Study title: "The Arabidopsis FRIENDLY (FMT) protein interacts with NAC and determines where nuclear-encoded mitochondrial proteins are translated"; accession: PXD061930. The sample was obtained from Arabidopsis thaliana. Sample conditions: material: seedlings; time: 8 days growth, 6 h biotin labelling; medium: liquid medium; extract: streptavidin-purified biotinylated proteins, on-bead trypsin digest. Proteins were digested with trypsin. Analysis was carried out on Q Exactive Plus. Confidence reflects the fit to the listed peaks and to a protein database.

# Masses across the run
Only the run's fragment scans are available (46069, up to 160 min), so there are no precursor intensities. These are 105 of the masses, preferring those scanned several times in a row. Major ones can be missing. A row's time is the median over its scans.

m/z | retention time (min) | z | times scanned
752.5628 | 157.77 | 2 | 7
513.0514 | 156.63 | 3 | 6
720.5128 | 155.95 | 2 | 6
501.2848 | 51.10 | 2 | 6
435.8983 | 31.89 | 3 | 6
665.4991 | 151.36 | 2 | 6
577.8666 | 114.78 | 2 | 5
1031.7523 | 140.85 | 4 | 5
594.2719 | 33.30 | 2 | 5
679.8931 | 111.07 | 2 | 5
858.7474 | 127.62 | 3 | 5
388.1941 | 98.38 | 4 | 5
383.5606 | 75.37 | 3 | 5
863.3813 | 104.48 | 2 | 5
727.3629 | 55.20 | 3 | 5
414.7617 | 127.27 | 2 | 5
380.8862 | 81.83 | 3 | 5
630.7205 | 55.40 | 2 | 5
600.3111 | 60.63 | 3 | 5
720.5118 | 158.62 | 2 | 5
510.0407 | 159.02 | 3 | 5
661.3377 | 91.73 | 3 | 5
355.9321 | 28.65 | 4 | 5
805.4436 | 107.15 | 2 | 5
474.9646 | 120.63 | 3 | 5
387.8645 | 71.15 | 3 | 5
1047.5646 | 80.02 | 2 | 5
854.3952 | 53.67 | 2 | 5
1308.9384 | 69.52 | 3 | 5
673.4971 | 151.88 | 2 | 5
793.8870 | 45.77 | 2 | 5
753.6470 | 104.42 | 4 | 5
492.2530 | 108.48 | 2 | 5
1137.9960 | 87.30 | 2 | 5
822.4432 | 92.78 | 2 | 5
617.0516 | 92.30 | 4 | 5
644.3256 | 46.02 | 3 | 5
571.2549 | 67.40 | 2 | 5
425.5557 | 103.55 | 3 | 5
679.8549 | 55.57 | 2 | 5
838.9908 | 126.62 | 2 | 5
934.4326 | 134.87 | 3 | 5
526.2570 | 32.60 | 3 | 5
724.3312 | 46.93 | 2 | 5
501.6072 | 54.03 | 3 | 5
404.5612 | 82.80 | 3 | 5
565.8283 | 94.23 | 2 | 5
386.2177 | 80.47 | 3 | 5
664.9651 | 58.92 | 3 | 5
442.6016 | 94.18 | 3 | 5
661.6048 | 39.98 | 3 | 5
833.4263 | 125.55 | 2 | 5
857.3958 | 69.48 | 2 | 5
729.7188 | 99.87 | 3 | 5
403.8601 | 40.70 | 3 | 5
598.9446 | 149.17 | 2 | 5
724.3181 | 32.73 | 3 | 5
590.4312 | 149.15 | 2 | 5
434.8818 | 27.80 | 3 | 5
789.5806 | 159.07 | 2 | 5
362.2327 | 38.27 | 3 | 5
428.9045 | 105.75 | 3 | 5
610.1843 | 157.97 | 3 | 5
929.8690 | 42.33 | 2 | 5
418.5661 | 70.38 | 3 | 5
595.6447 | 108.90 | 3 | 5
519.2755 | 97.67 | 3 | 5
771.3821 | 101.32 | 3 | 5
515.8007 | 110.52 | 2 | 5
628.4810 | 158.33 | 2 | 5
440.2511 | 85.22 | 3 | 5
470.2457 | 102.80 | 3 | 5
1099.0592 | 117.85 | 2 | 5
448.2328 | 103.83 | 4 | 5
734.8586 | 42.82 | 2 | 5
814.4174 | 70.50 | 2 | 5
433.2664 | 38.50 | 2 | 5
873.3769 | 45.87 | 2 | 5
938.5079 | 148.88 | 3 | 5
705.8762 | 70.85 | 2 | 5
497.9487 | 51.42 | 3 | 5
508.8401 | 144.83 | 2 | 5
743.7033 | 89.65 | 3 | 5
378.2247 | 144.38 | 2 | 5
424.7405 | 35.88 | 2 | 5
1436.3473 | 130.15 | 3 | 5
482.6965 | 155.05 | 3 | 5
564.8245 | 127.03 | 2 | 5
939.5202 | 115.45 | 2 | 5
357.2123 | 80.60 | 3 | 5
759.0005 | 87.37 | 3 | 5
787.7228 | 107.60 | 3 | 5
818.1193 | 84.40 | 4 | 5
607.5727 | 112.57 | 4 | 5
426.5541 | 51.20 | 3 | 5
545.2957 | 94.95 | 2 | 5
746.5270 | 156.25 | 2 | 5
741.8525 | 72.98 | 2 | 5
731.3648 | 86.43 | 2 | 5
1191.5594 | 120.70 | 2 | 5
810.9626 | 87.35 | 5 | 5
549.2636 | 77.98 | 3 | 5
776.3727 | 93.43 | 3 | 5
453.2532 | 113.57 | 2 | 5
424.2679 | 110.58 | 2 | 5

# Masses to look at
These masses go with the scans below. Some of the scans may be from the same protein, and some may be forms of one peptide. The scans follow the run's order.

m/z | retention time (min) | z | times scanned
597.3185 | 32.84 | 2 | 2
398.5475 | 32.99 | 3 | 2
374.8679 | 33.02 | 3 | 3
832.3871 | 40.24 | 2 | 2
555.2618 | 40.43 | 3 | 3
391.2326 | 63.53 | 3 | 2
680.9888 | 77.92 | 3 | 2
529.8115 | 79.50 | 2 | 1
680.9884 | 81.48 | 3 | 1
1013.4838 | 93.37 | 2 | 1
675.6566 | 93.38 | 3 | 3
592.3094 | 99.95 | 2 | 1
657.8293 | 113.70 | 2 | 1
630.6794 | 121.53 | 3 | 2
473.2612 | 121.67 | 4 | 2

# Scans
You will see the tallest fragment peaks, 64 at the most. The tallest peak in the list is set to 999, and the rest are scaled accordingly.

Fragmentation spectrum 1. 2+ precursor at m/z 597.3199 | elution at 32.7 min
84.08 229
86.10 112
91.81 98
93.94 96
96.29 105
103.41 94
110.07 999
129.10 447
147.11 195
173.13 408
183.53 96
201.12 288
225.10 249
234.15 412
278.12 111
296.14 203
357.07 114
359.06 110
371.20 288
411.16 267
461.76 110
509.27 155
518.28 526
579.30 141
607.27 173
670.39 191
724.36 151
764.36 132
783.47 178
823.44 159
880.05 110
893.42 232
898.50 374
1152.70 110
Peak assignments: 110.07 imm. H | 518.28 y9++ | 129.10 y1-H2O | 234.15 y2 | 173.13 internal TV-CO | 898.50 y8 | 201.12 internal TV | 371.20 y3 | 411.16 b4 | 225.10 internal SH | 84.08 imm. K-NH3 | 296.14 b3 | 147.11 y1 | 670.39 y6 | 783.47 y7 | 607.27 b6-H2O | 823.44 b8 | 509.27 y9-H2O++ | 724.36 b7 | 86.10 imm. L/I | 278.12 b3-H2O
Shortlist:
* ASHDITVVHSK [low]
* ASHDLTVVHSK [low]
Leucine and isoleucine cannot be told apart here.
From: Protein FAM33A (AT9943_LOCUS7613, A0A7G2EAV0)

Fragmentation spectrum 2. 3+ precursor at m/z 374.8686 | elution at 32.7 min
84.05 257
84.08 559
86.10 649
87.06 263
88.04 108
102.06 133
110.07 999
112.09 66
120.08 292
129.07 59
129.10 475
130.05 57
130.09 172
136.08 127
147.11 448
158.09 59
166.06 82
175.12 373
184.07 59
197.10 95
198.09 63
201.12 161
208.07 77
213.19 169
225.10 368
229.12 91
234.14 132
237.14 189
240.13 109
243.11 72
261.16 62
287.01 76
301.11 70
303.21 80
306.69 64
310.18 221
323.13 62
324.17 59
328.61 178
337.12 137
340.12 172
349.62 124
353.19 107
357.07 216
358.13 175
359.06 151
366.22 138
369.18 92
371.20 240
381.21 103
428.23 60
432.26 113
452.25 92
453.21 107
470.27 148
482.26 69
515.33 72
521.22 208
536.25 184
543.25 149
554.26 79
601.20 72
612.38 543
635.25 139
Peak assignments: 110.07 imm. H | 86.10 imm. L/I | 84.08 imm. K-NH3 | 129.10 y1-H2O | 147.11 y1 | 225.10 b2 | 371.20 y3 | 536.25 b5-H2O | 130.09 y1-NH3 | 340.12 b3 | 470.27 y4 | 234.14 y2 | 88.04 imm. D | 353.19 y3-H2O | 453.21 b4 | 197.10 a2 | 554.26 b5 | 324.17 internal VHS
Shortlist:
* SHDITVVHSK [low]
* SHDLTVVHSK [low]
Leucine and isoleucine cannot be told apart here.
From: Protein FAM33A (AT9943_LOCUS7613, A0A7G2EAV0)

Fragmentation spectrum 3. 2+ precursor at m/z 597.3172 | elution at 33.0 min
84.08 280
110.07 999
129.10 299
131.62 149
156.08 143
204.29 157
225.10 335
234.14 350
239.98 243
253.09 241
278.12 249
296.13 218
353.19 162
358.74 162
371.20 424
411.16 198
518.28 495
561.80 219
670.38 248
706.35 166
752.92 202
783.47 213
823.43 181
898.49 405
Peak assignments: 110.07 imm. H | 518.28 y9++ | 371.20 y3 | 898.49 y8 | 234.14 y2 | 225.10 internal SH | 129.10 y1-H2O | 84.08 imm. K-NH3 | 278.12 b3-H2O | 670.38 y6 | 253.09 internal HD | 561.80 y10++ | 296.13 b3 | 783.47 y7 | 411.16 b4 | 823.43 b8 | 706.35 b7-H2O | 353.19 y3-H2O
Shortlist:
* ASHDITVVHSK [low]
* ASHDLTVVHSK [low]
Leucine and isoleucine cannot be told apart here.
From: Protein FAM33A (AT9943_LOCUS7613, A0A7G2EAV0)

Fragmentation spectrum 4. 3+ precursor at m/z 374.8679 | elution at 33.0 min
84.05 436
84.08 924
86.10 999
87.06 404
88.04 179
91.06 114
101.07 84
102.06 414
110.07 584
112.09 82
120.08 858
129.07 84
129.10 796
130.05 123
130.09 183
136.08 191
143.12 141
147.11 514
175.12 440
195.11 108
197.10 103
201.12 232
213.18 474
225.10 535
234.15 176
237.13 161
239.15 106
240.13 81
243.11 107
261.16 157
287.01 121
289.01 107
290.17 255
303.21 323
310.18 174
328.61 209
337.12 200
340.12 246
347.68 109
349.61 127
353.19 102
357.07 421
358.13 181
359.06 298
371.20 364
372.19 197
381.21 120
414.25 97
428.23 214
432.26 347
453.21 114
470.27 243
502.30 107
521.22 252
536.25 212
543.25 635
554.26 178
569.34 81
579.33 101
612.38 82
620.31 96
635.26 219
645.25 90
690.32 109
Peak assignments: 86.10 imm. L/I | 84.08 imm. K-NH3 | 129.10 y1-H2O | 110.07 imm. H | 225.10 b2 | 147.11 y1 | 371.20 y3 | 340.12 b3 | 470.27 y4 | 536.25 b5-H2O | 130.09 y1-NH3 | 88.04 imm. D | 554.26 b5 | 234.15 y2 | 453.21 b4 | 197.10 a2 | 353.19 y3-H2O | 569.34 y5
Shortlist:
* SHDITVVHSK [low]
* SHDLTVVHSK [low]
Leucine and isoleucine cannot be told apart here.
From: Protein FAM33A (AT9943_LOCUS7613, A0A7G2EAV0)

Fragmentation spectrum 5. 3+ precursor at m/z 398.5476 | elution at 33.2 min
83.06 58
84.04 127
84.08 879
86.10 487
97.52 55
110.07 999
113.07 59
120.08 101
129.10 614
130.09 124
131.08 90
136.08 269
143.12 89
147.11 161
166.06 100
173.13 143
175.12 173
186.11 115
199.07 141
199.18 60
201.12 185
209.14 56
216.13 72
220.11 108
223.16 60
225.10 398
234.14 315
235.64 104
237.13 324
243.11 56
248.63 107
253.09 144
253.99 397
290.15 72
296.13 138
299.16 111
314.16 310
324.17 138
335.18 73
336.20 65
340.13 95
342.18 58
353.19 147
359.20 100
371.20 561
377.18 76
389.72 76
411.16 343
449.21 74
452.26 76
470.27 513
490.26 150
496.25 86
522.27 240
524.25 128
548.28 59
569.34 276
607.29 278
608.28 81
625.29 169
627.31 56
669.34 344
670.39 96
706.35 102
Peak assignments: 110.07 imm. H | 84.08 imm. K-NH3 | 129.10 y1-H2O | 371.20 y3 | 470.27 y4 | 86.10 imm. L/I | 225.10 internal SH | 411.16 b4 | 237.13 internal VH | 234.14 y2 | 607.29 b6-H2O | 569.34 y5 | 201.12 internal TV | 625.29 b6 | 147.11 y1 | 353.19 y3-H2O | 253.09 internal HD | 173.13 internal TV-CO | 324.17 internal VHS | 296.13 b3 | 524.25 b5 | 130.09 y1-NH3 | 186.11 y3++ | 235.64 y4++ | 706.35 b7-H2O | 670.39 y6 | 340.13 internal SHD | 131.08 a2 | 496.25 a5 | 452.26 y4-H2O | 216.13 y2-H2O | 336.20 internal VVH | 209.14 internal VH-CO
Shortlist:
* ASHDITVVHSK [low]
* ASHDLTVVHSK [low]
Leucine and isoleucine cannot be told apart here.
From: Protein FAM33A (AT9943_LOCUS7613, A0A7G2EAV0)

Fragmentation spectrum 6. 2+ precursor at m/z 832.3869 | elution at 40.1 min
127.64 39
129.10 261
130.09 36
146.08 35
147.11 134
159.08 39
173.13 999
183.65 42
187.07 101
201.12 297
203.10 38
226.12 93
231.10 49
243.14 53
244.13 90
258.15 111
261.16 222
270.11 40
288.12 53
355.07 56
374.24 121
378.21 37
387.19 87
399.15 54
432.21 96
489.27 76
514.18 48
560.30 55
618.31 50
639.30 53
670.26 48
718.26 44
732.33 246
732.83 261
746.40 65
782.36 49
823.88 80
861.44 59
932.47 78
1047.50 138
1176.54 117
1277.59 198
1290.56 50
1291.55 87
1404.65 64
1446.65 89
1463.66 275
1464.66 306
Peak assignments: 173.13 a2 | 1464.66 y13 13C | 201.12 b2 | 1463.66 y13 | 129.10 y1-H2O | 732.83 y13++ 13C | 732.33 y13++ | 261.16 y2 | 1277.59 y11 | 1047.50 y9 | 147.11 y1 | 374.24 y3 | 1176.54 y10 | 258.15 b3 | 187.07 internal GE | 244.13 y2-NH3 | 387.19 b4 | 823.88 precursor-NH3++ | 932.47 y8 | 489.27 y4 | 746.40 y6 | 861.44 y7 | 639.30 y11++ | 243.14 y2-H2O | 288.12 internal GET | 618.31 y5 | 231.10 internal ET | 270.11 internal GET-H2O | 159.08 internal GE-CO | 203.10 internal ET-CO | 130.09 y1-NH3
Shortlist:
* TVGETEDADKEDINK [very high]
From: Protein FAM33A (AT9943_LOCUS7613, A0A7G2EAV0)

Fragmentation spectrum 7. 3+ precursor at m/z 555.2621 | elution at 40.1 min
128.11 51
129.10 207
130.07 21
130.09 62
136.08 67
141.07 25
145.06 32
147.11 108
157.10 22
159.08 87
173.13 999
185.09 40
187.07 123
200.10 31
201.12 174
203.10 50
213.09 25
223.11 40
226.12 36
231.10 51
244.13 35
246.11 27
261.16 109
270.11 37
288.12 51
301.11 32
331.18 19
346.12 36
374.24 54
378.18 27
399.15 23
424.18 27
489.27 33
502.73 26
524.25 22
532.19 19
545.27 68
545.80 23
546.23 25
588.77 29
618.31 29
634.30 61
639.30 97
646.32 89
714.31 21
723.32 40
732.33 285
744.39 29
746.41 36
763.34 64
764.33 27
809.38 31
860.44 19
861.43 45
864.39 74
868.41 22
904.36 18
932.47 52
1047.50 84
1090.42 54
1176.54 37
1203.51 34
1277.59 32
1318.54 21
Same neutral mass as scan 6, at another charge and at about the same time. Shared peaks include that scan's y6, y7, y8, y9, y10, y11, y11++ and y13++.
Peak assignments: 173.13 a2 | 732.33 y13++ | 129.10 y1-H2O | 201.12 b2 | 187.07 internal GE | 261.16 y2 | 147.11 y1 | 639.30 y11++ | 159.08 internal GE-CO | 1047.50 y9 | 130.09 y1-NH3 | 374.24 y3 | 932.47 y8 | 288.12 internal GET | 231.10 internal ET | 203.10 internal ET-CO | 861.43 y7 | 723.32 y13-H2O++ | 270.11 internal GET-H2O | 1176.54 y10 | 346.12 internal TED | 746.41 y6 | 244.13 y2-NH3 | 489.27 y4 | 1277.59 y11 | 588.77 y10++ | 618.31 y5 | 213.09 internal ET-H2O | 524.25 y9++ | 157.10 internal VG
Shortlist:
* TVGETEDADKEDINK [very high]
From: Protein FAM33A (AT9943_LOCUS7613, A0A7G2EAV0)

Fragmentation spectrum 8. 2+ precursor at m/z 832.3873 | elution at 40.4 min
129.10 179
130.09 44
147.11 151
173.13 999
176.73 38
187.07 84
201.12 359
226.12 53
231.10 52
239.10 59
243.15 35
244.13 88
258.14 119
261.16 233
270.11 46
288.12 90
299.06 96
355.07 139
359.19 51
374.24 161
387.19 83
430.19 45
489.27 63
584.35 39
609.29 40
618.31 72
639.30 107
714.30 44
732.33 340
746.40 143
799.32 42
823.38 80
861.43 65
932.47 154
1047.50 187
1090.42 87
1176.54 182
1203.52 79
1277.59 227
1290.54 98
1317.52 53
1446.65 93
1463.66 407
The same precursor as scan 6 and at about the same time. The peaks in common include scan 6's y7, y8, y9, y10, y11, y11++, y13 and y13++.
Peak assignments: 173.13 a2 | 1463.66 y13 | 201.12 b2 | 732.33 y13++ | 261.16 y2 | 1277.59 y11 | 1047.50 y9 | 1176.54 y10 | 129.10 y1-H2O | 374.24 y3 | 932.47 y8 | 147.11 y1 | 746.40 y6 | 258.14 b3 | 639.30 y11++ | 1290.54 b12 | 288.12 internal GET | 244.13 y2-NH3 | 187.07 internal GE | 387.19 b4 | 823.38 precursor-H2O++ | 618.31 y5 | 861.43 y7 | 489.27 y4 | 231.10 internal ET | 359.19 a4 | 270.11 internal GET-H2O | 430.19 internal DADK | 714.30 b7-H2O | 130.09 y1-NH3 | 243.15 y2-H2O
Shortlist:
* TVGETEDADKEDINK [very high]
From: Protein FAM33A (AT9943_LOCUS7613, A0A7G2EAV0)

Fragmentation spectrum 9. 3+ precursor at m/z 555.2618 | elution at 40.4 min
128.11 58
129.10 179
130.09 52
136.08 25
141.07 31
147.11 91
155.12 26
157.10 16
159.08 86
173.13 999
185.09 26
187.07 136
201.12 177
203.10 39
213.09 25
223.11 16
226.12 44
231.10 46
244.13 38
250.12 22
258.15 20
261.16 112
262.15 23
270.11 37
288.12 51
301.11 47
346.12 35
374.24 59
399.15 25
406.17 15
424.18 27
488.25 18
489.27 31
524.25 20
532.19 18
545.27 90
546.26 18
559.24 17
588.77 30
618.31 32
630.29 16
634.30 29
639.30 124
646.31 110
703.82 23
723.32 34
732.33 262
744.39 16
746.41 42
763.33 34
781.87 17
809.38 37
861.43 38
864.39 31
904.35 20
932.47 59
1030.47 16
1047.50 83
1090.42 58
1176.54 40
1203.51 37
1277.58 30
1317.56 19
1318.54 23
The same precursor as scan 7 and at about the same time. Recurring here: that scan's y8, y9, y9++, y10, y10++, y11, y11++ and y13++.
Peak assignments: 173.13 a2 | 732.33 y13++ | 129.10 y1-H2O | 201.12 b2 | 187.07 internal GE | 639.30 y11++ | 261.16 y2 | 147.11 y1 | 159.08 internal GE-CO | 1047.50 y9 | 932.47 y8 | 374.24 y3 | 130.09 y1-NH3 | 288.12 internal GET | 231.10 internal ET | 746.41 y6 | 1176.54 y10 | 203.10 internal ET-CO | 244.13 y2-NH3 | 861.43 y7 | 270.11 internal GET-H2O | 346.12 internal TED | 723.32 y13-H2O++ | 618.31 y5 | 489.27 y4 | 588.77 y10++ | 1277.58 y11 | 213.09 internal ET-H2O | 703.82 y12++ | 524.25 y9++ | 258.15 b3 | 1030.47 y9-NH3 | 157.10 internal VG | 630.29 y11-H2O++
Shortlist:
* TVGETEDADKEDINK [very high]
From: Protein FAM33A (AT9943_LOCUS7613, A0A7G2EAV0)

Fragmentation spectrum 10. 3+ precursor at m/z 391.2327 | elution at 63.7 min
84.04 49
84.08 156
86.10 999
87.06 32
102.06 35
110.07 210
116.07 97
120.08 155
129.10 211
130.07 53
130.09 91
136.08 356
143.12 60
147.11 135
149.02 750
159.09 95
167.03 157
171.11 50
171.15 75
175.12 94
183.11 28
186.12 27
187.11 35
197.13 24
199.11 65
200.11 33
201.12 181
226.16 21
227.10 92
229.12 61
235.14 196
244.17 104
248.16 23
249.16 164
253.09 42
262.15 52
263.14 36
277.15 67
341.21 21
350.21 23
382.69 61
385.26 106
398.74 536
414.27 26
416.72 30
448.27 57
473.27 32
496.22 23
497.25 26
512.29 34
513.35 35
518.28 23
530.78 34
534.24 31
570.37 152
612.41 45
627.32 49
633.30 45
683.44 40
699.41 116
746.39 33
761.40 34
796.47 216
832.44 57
Peak assignments: 86.10 imm. L/I | 398.74 y7++ | 136.08 imm. Y | 796.47 y7 | 235.14 internal YV-CO | 249.16 a2 | 84.08 imm. K-NH3 | 570.37 y5 | 699.41 y6 | 385.26 y3 | 175.12 y1 | 227.10 internal PE | 277.15 b2 | 199.11 internal PE-CO | 448.27 y8++ | 84.04 imm. E-H2O | 263.14 internal YV | 102.06 imm. E | 513.35 y4 | 186.12 internal GK | 197.13 internal VP | 350.21 y6++ | 226.16 internal KP | 341.21 y6-H2O++
Shortlist:
* IYVPEGKPLR [very high]
From: Pyruvate decarboxylase 2 (PDC2, Q9FFT4)

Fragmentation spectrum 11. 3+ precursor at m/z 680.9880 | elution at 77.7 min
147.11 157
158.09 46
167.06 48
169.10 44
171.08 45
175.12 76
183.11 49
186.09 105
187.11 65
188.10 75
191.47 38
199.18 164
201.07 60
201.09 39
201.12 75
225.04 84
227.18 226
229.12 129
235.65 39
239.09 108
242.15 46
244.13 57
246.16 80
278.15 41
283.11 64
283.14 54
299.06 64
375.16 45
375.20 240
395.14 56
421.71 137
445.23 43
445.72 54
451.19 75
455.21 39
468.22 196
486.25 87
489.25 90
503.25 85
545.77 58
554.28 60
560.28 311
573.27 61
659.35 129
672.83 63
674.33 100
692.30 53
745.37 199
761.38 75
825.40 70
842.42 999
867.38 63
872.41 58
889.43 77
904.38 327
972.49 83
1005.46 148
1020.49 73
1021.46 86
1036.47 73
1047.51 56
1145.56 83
Peak assignments: 842.42 y8 | 560.28 y5 | 375.20 y3 | 745.37 y7 | 147.11 y1 | 1005.46 y9 | 421.71 y8++ | 229.12 b2 | 186.09 internal AN | 674.33 y6 | 489.25 y4 | 486.25 b4 | 503.25 y9++ | 889.43 b7 | 201.12 a2 | 761.38 b6 | 1036.47 b8 | 825.40 y8-NH3 | 872.41 b7-NH3 | 244.13 internal DK | 283.14 internal PAN | 158.09 internal AN-CO | 169.10 internal PA | 445.23 b7++ | 278.15 y2
Shortlist:
* LDKEFQQM[Oxidation]YPANANPMK [very high]
From: Protein FAM33A (AT9943_LOCUS7613, A0A7G2EAV0)

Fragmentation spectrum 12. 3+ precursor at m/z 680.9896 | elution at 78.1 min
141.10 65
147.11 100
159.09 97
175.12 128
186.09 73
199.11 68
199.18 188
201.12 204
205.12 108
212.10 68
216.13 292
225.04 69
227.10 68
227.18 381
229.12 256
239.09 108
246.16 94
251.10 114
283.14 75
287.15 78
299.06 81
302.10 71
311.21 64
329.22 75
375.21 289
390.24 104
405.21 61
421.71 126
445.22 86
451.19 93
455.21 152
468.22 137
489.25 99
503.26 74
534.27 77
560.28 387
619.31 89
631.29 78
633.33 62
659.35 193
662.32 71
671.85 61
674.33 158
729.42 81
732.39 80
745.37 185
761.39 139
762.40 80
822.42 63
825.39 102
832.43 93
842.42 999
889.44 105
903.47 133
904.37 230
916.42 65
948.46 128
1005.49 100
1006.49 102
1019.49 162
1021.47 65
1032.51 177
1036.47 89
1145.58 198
The same precursor as scan 11 and at about the same time. Shared peaks include scan 11's y3, y4, y5, y6, y7, y8, y8++ and y9.
Peak assignments: 842.42 y8 | 560.28 y5 | 375.21 y3 | 229.12 b2 | 201.12 a2 | 745.37 y7 | 674.33 y6 | 761.39 b6 | 468.22 internal PANAN | 421.71 y8++ | 889.44 b7 | 825.39 y8-NH3 | 1006.49 y9 13C | 1005.49 y9 | 147.11 y1 | 489.25 y4 | 1036.47 b8 | 445.22 b7++ | 283.14 internal PAN | 329.22 a3 | 186.09 internal AN | 212.10 internal NP | 633.33 b5 | 405.21 internal KEF
Shortlist:
* LDKEFQQM[Oxidation]YPANANPMK [very high]
From: Protein FAM33A (AT9943_LOCUS7613, A0A7G2EAV0)

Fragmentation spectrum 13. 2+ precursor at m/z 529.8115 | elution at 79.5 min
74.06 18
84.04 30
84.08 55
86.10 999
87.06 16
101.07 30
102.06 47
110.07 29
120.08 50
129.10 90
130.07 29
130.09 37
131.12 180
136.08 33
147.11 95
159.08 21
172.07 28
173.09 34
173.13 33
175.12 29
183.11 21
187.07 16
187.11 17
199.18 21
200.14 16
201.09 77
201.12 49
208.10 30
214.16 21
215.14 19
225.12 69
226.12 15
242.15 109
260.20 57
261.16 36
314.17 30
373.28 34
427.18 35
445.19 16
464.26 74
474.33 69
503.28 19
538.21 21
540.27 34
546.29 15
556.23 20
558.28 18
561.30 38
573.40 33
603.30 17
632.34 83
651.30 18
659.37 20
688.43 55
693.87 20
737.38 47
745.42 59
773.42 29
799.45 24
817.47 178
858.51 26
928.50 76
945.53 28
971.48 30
Peak assignments: 86.10 imm. L/I | 817.47 y7 | 242.15 b2 | 147.11 y1 | 129.10 y1-H2O | 928.50 y8-NH3 | 464.26 y8-H2O++ | 225.12 b2-NH3 | 474.33 y4 | 260.20 y2 | 688.43 y6 | 84.08 imm. K-NH3 | 201.12 internal VT | 102.06 imm. E | 130.09 y1-NH3 | 373.28 y3 | 173.13 internal VT-CO | 573.40 y5 | 84.04 imm. E-H2O | 101.07 imm. Q | 945.53 y8 | 799.45 y7-H2O | 183.11 internal VT-H2O | 214.16 a2 | 215.14 internal TL | 74.06 imm. T | 445.19 internal EDVT
Shortlist:
* LQEDVTLLK [high]
From: Protein FAM33A (AT9943_LOCUS7613, A0A7G2EAV0)

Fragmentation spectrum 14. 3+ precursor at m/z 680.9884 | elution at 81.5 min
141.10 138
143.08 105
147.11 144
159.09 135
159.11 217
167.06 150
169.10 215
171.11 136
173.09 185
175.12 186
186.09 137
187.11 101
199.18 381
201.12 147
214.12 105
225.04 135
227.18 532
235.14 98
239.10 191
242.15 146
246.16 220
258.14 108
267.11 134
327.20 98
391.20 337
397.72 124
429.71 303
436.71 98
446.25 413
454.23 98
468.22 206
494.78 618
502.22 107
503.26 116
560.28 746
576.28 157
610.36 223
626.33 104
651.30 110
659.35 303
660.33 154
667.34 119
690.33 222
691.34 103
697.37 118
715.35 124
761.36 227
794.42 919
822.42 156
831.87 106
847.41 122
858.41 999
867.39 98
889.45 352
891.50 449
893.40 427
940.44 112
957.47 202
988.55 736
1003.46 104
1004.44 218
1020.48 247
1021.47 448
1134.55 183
Peak assignments: 858.41 y8 | 1021.47 y9 | 889.45 b7 | 391.20 y3 | 429.71 y8++ | 1020.48 b8 | 761.36 y7 | 690.33 y6 | 1004.44 y9-NH3 | 468.22 internal PANAN | 576.28 y5 | 201.12 a2 | 147.11 y1 | 697.37 y7-CH4SO | 502.22 b8-NH3++ | 626.33 y6-CH4SO | 1003.46 b8-NH3 | 436.71 b7-NH3++ | 327.20 y3-CH4SO
Shortlist:
* LDKEFQQMYPANANPM[Oxidation]K [very high]
From: Protein FAM33A (AT9943_LOCUS7613, A0A7G2EAV0)

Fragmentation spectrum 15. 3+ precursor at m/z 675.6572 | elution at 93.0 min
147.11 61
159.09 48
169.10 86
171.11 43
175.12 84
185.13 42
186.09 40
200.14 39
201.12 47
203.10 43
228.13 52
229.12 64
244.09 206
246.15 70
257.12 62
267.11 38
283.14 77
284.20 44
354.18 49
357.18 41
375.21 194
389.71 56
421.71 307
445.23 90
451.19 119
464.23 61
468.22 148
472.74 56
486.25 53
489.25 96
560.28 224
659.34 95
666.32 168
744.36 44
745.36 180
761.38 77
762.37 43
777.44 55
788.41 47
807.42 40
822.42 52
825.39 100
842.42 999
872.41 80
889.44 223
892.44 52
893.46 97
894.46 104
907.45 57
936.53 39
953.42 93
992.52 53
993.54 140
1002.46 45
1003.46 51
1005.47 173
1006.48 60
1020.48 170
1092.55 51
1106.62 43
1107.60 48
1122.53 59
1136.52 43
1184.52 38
Compared with scan 11, this peptide measures about 15.99 Da lighter. Shared peaks include that scan's b7++, y1, y3, y4, y5, y7, y8 and y8++. Moved by the same mass: that scan's b8 to 1020.48.
Peak assignments: 842.42 y8 | 421.71 y8++ | 560.28 y5 | 889.44 b7 | 375.21 y3 | 745.36 y7 | 1020.48 b8 | 468.22 internal PANAN | 825.39 y8-NH3 | 489.25 y4 | 445.23 b7++ | 169.10 internal PA | 872.41 b7-NH3 | 761.38 b6 | 283.14 internal PAN | 229.12 b2 | 257.12 internal QQ | 147.11 y1 | 486.25 b4 | 1003.46 b8-NH3 | 354.18 internal PANA | 201.12 a2 | 1002.46 b8-H2O | 1136.52 y10 | 186.09 internal AN
Shortlist:
* LDKEFQQMYPANANPMK [very high]
From: Protein FAM33A (AT9943_LOCUS7613, A0A7G2EAV0)

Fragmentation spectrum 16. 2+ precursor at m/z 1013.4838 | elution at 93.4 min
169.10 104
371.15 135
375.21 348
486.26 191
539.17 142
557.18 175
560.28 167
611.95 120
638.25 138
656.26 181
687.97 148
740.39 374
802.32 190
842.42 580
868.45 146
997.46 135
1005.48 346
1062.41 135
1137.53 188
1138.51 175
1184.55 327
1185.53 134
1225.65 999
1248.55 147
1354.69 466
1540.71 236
Peak assignments: 842.42 y8 | 375.21 y3 | 1005.48 y9 | 486.26 b4 | 560.28 y5
Shortlist:
* LDKEFQQMYPANANPMK picked at isotope +1 [high]
From: Protein FAM33A (AT9943_LOCUS7613, A0A7G2EAV0)

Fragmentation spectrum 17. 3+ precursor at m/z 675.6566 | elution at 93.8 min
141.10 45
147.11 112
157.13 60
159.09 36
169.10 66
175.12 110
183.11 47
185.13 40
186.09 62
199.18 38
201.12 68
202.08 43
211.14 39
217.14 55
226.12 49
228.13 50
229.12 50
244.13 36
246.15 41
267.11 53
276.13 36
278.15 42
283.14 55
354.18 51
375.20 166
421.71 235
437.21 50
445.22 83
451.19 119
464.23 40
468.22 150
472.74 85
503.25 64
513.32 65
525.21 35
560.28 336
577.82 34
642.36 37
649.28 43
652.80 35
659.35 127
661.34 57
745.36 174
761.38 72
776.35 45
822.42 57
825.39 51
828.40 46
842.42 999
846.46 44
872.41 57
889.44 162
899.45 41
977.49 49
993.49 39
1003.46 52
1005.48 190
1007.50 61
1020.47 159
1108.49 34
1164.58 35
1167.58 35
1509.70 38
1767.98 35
The same precursor as scan 15. The peaks in common include that scan's b7++, b8, y1, y3, y5, y7, y8 and y8++.
Peak assignments: 842.42 y8 | 560.28 y5 | 421.71 y8++ | 1005.48 y9 | 745.36 y7 | 375.20 y3 | 889.44 b7 | 1020.47 b8 | 468.22 internal PANAN | 147.11 y1 | 445.22 b7++ | 761.38 b6 | 201.12 a2 | 169.10 internal PA | 186.09 internal AN | 872.41 b7-NH3 | 283.14 internal PAN | 1003.46 b8-NH3 | 825.39 y8-NH3 | 354.18 internal PANA | 229.12 b2 | 141.10 internal PA-CO | 278.15 y2 | 244.13 internal DK | 276.13 internal FQ
Shortlist:
* LDKEFQQMYPANANPMK [very high]
From: Protein FAM33A (AT9943_LOCUS7613, A0A7G2EAV0)

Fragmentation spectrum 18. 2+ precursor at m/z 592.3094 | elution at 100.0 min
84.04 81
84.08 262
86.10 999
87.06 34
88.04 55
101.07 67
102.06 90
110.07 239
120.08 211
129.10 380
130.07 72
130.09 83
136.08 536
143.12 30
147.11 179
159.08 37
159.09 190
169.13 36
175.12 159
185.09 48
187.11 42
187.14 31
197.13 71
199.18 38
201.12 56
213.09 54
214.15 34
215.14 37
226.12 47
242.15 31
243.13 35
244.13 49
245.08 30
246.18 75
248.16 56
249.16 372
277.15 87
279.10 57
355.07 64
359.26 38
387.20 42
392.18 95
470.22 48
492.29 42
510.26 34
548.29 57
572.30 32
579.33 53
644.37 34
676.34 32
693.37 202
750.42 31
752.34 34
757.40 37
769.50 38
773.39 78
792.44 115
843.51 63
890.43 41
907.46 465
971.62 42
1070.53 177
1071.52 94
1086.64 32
Peak assignments: 86.10 imm. L/I | 136.08 imm. Y | 907.46 y8 | 249.16 a2 | 120.08 imm. F | 693.37 y6 | 1070.53 y9 | 175.12 y1 | 792.44 y7 | 392.18 b3 | 277.15 b2 | 279.10 internal YD | 88.04 imm. D | 579.33 y5 | 492.29 y4 | 890.43 y8-NH3 | 87.06 imm. N | 676.34 y6-NH3
Shortlist:
* IYDVNSGLFR [very high]
From: Wound-induced basic protein (At3g07230, A0A654F4Y0)

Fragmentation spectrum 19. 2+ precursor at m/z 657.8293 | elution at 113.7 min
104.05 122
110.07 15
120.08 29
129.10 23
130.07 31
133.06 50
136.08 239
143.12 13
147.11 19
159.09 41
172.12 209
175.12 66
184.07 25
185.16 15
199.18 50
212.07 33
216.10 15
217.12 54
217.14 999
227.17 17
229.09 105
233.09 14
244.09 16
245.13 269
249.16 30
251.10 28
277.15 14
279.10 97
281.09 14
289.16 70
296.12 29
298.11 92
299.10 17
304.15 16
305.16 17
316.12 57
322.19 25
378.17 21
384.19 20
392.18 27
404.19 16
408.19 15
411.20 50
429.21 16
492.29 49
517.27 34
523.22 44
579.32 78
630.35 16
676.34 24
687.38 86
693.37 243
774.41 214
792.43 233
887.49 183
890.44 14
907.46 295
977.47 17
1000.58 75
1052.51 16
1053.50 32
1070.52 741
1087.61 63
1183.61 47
Compared with scan 18, the neutral mass is about 131.04 Da heavier. Recurring here: scan 18's y1, y4, y5, y6, y7, y8 and y9. Shifted by that mass: that scan's b2 to 408.19 (b3 here), b3 to 523.22 (b4 here).
Peak assignments: 217.14 a2 | 1070.52 y9 | 907.46 y8 | 245.13 b2 | 693.37 y6 | 136.08 imm. Y | 792.43 y7 | 104.05 imm. M | 279.10 internal YD | 579.32 y5 | 175.12 y1 | 492.29 y4 | 1183.61 y10 | 523.22 b4 | 1053.50 y9-NH3 | 249.16 internal IY-CO | 120.08 imm. F | 251.10 internal YD-CO | 392.18 internal IYD | 322.19 y2 | 676.34 y6-NH3 | 378.17 internal YDV | 305.16 y2-NH3 | 1052.51 y9-H2O | 408.19 b3 | 277.15 internal IY | 890.44 y8-NH3
Shortlist:
* MIYDVNSGLFR [very high]
From: Wound-induced basic protein (At3g07230, A0A654F4Y0)
Looks chimeric with: NNSLLSGIIDGGR, 2+, precursor 658.35. Ions: 229.09 b2 | 289.16 y3 | 316.12 b3 | 404.19 y4 | 429.21 b4 | 517.27 y5 | 630.35 y6 | 687.38 y7 | 774.41 y8 | 887.49 y9 | 1000.58 y10 | 1087.61 y11

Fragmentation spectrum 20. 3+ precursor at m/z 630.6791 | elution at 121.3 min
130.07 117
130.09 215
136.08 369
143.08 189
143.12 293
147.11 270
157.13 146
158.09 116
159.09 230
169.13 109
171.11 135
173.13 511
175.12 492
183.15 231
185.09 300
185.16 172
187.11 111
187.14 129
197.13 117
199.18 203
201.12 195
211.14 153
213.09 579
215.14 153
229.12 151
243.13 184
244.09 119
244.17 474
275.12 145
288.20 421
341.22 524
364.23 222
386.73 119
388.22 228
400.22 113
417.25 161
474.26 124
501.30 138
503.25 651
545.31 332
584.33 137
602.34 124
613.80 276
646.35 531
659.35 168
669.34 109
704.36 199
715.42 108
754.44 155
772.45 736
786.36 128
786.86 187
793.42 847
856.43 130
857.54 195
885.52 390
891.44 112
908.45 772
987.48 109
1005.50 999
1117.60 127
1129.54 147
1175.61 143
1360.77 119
Peak assignments: 1005.50 y8 | 793.42 y6 | 908.45 y7 | 772.45 b7 | 503.25 y8++ | 213.09 internal PD | 646.35 y5 | 175.12 y1 | 288.20 y2 | 885.52 b8 | 545.31 y4 | 185.09 internal PD-CO | 143.12 internal IG-CO | 183.15 internal LP-CO | 364.23 b3 | 199.18 a2 | 857.54 a8 | 243.13 internal EL | 417.25 y3 | 754.44 b7-H2O | 211.14 internal LP | 215.14 internal TI | 275.12 internal HH | 1175.61 y10 | 501.30 b4 | 584.33 b5-H2O | 171.11 internal IG | 187.14 internal TI-CO | 602.34 b5 | 386.73 b7++ | 197.13 internal TI-H2O | 158.09 y1-NH3 | 400.22 y3-NH3 | 987.48 y8-H2O | 715.42 b6
Shortlist:
* ILHHTIGLPDFTQELR [very high]
From: Pyruvate decarboxylase 2 (PDC2, Q9FFT4)

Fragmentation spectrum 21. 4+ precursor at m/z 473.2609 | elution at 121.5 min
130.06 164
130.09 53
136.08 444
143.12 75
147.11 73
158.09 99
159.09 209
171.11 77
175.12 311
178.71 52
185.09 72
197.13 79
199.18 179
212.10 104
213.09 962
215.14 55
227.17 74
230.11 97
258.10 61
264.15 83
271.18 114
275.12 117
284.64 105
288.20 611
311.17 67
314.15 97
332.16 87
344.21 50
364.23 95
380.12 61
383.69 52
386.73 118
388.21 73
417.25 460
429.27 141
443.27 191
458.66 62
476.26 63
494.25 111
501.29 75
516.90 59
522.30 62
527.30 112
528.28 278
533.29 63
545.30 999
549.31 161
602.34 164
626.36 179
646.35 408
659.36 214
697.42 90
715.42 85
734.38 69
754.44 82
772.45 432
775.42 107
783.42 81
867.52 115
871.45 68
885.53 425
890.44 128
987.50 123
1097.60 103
The same neutral mass as scan 20, at another charge and at about the same time. Recurring here: that scan's b7, b7++, b8, y1, y2, y3, y4 and y5.
Peak assignments: 545.30 y4 | 213.09 internal PD | 288.20 y2 | 417.25 y3 | 772.45 b7 | 885.53 b8 | 646.35 y5 | 175.12 y1 | 528.28 y4-NH3 | 443.27 b8++ | 199.18 a2 | 602.34 b5 | 549.31 b10++ | 890.44 y7-H2O | 987.50 y8-H2O | 386.73 b7++ | 275.12 internal HH | 867.52 b8-H2O | 271.18 y2-NH3 | 527.30 y4-H2O | 494.25 y8-H2O++ | 212.10 internal TQ-H2O | 1097.60 b10 | 158.09 y1-NH3 | 230.11 internal TQ | 364.23 b3 | 697.42 b6-H2O | 715.42 b6 | 264.15 y4-H2O++ | 754.44 b7-H2O | 197.13 internal TI-H2O | 171.11 internal IG | 143.12 internal IG-CO | 501.29 b4 | 227.17 b2 | 388.21 y6-H2O++ | 185.09 internal PD-CO | 215.14 internal TI
Shortlist:
* ILHHTIGLPDFTQELR [very high]
From: Pyruvate decarboxylase 2 (PDC2, Q9FFT4)

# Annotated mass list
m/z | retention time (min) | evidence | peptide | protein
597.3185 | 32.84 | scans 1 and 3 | ASHDITVVHSK (I or L uncertain) | Protein FAM33A (A0A7G2EAV0)
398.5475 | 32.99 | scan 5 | ASHDITVVHSK (I or L uncertain) | Protein FAM33A (A0A7G2EAV0)
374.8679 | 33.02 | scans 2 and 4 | SHDITVVHSK (I or L uncertain) | Protein FAM33A (A0A7G2EAV0)
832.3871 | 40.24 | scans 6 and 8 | TVGETEDADKEDINK | Protein FAM33A (A0A7G2EAV0)
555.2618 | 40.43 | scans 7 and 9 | TVGETEDADKEDINK | Protein FAM33A (A0A7G2EAV0)
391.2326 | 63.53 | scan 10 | IYVPEGKPLR | PDC2
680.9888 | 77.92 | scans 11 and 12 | LDKEFQQM[Oxidation]YPANANPMK | Protein FAM33A (A0A7G2EAV0)
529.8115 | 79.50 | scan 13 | LQEDVTLLK | Protein FAM33A (A0A7G2EAV0)
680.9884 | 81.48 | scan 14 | LDKEFQQMYPANANPM[Oxidation]K | Protein FAM33A (A0A7G2EAV0)
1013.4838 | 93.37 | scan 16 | LDKEFQQMYPANANPMK picked at isotope +1 | Protein FAM33A (A0A7G2EAV0)
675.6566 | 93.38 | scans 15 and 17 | LDKEFQQMYPANANPMK | Protein FAM33A (A0A7G2EAV0)
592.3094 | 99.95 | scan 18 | IYDVNSGLFR | Wound-induced basic protein (A0A654F4Y0)
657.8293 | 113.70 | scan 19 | MIYDVNSGLFR | Wound-induced basic protein (A0A654F4Y0)
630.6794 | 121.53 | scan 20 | ILHHTIGLPDFTQELR | PDC2
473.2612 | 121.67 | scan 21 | ILHHTIGLPDFTQELR | PDC2

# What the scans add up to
- Scans 1, 2, 3, 4, 5, 6, 7, 8, 9, 11, 12, 13, 14, 15, 16 and 17: 5 peptides of Protein FAM33A (AT9943_LOCUS7613, A0A7G2EAV0). These scans cover residues 20-47, 55-63 and 128-142 of its 152 residues.
- Scans 10, 20 and 21: 2 peptides of Pyruvate decarboxylase 2 (PDC2, Q9FFT4). These scans cover residues 153-168 and 393-402 of its 607 residues.
- Scans 18 and 19: 2 peptides of Wound-induced basic protein (At3g07230, A0A654F4Y0). These scans cover residues 1-11 of its 46 residues.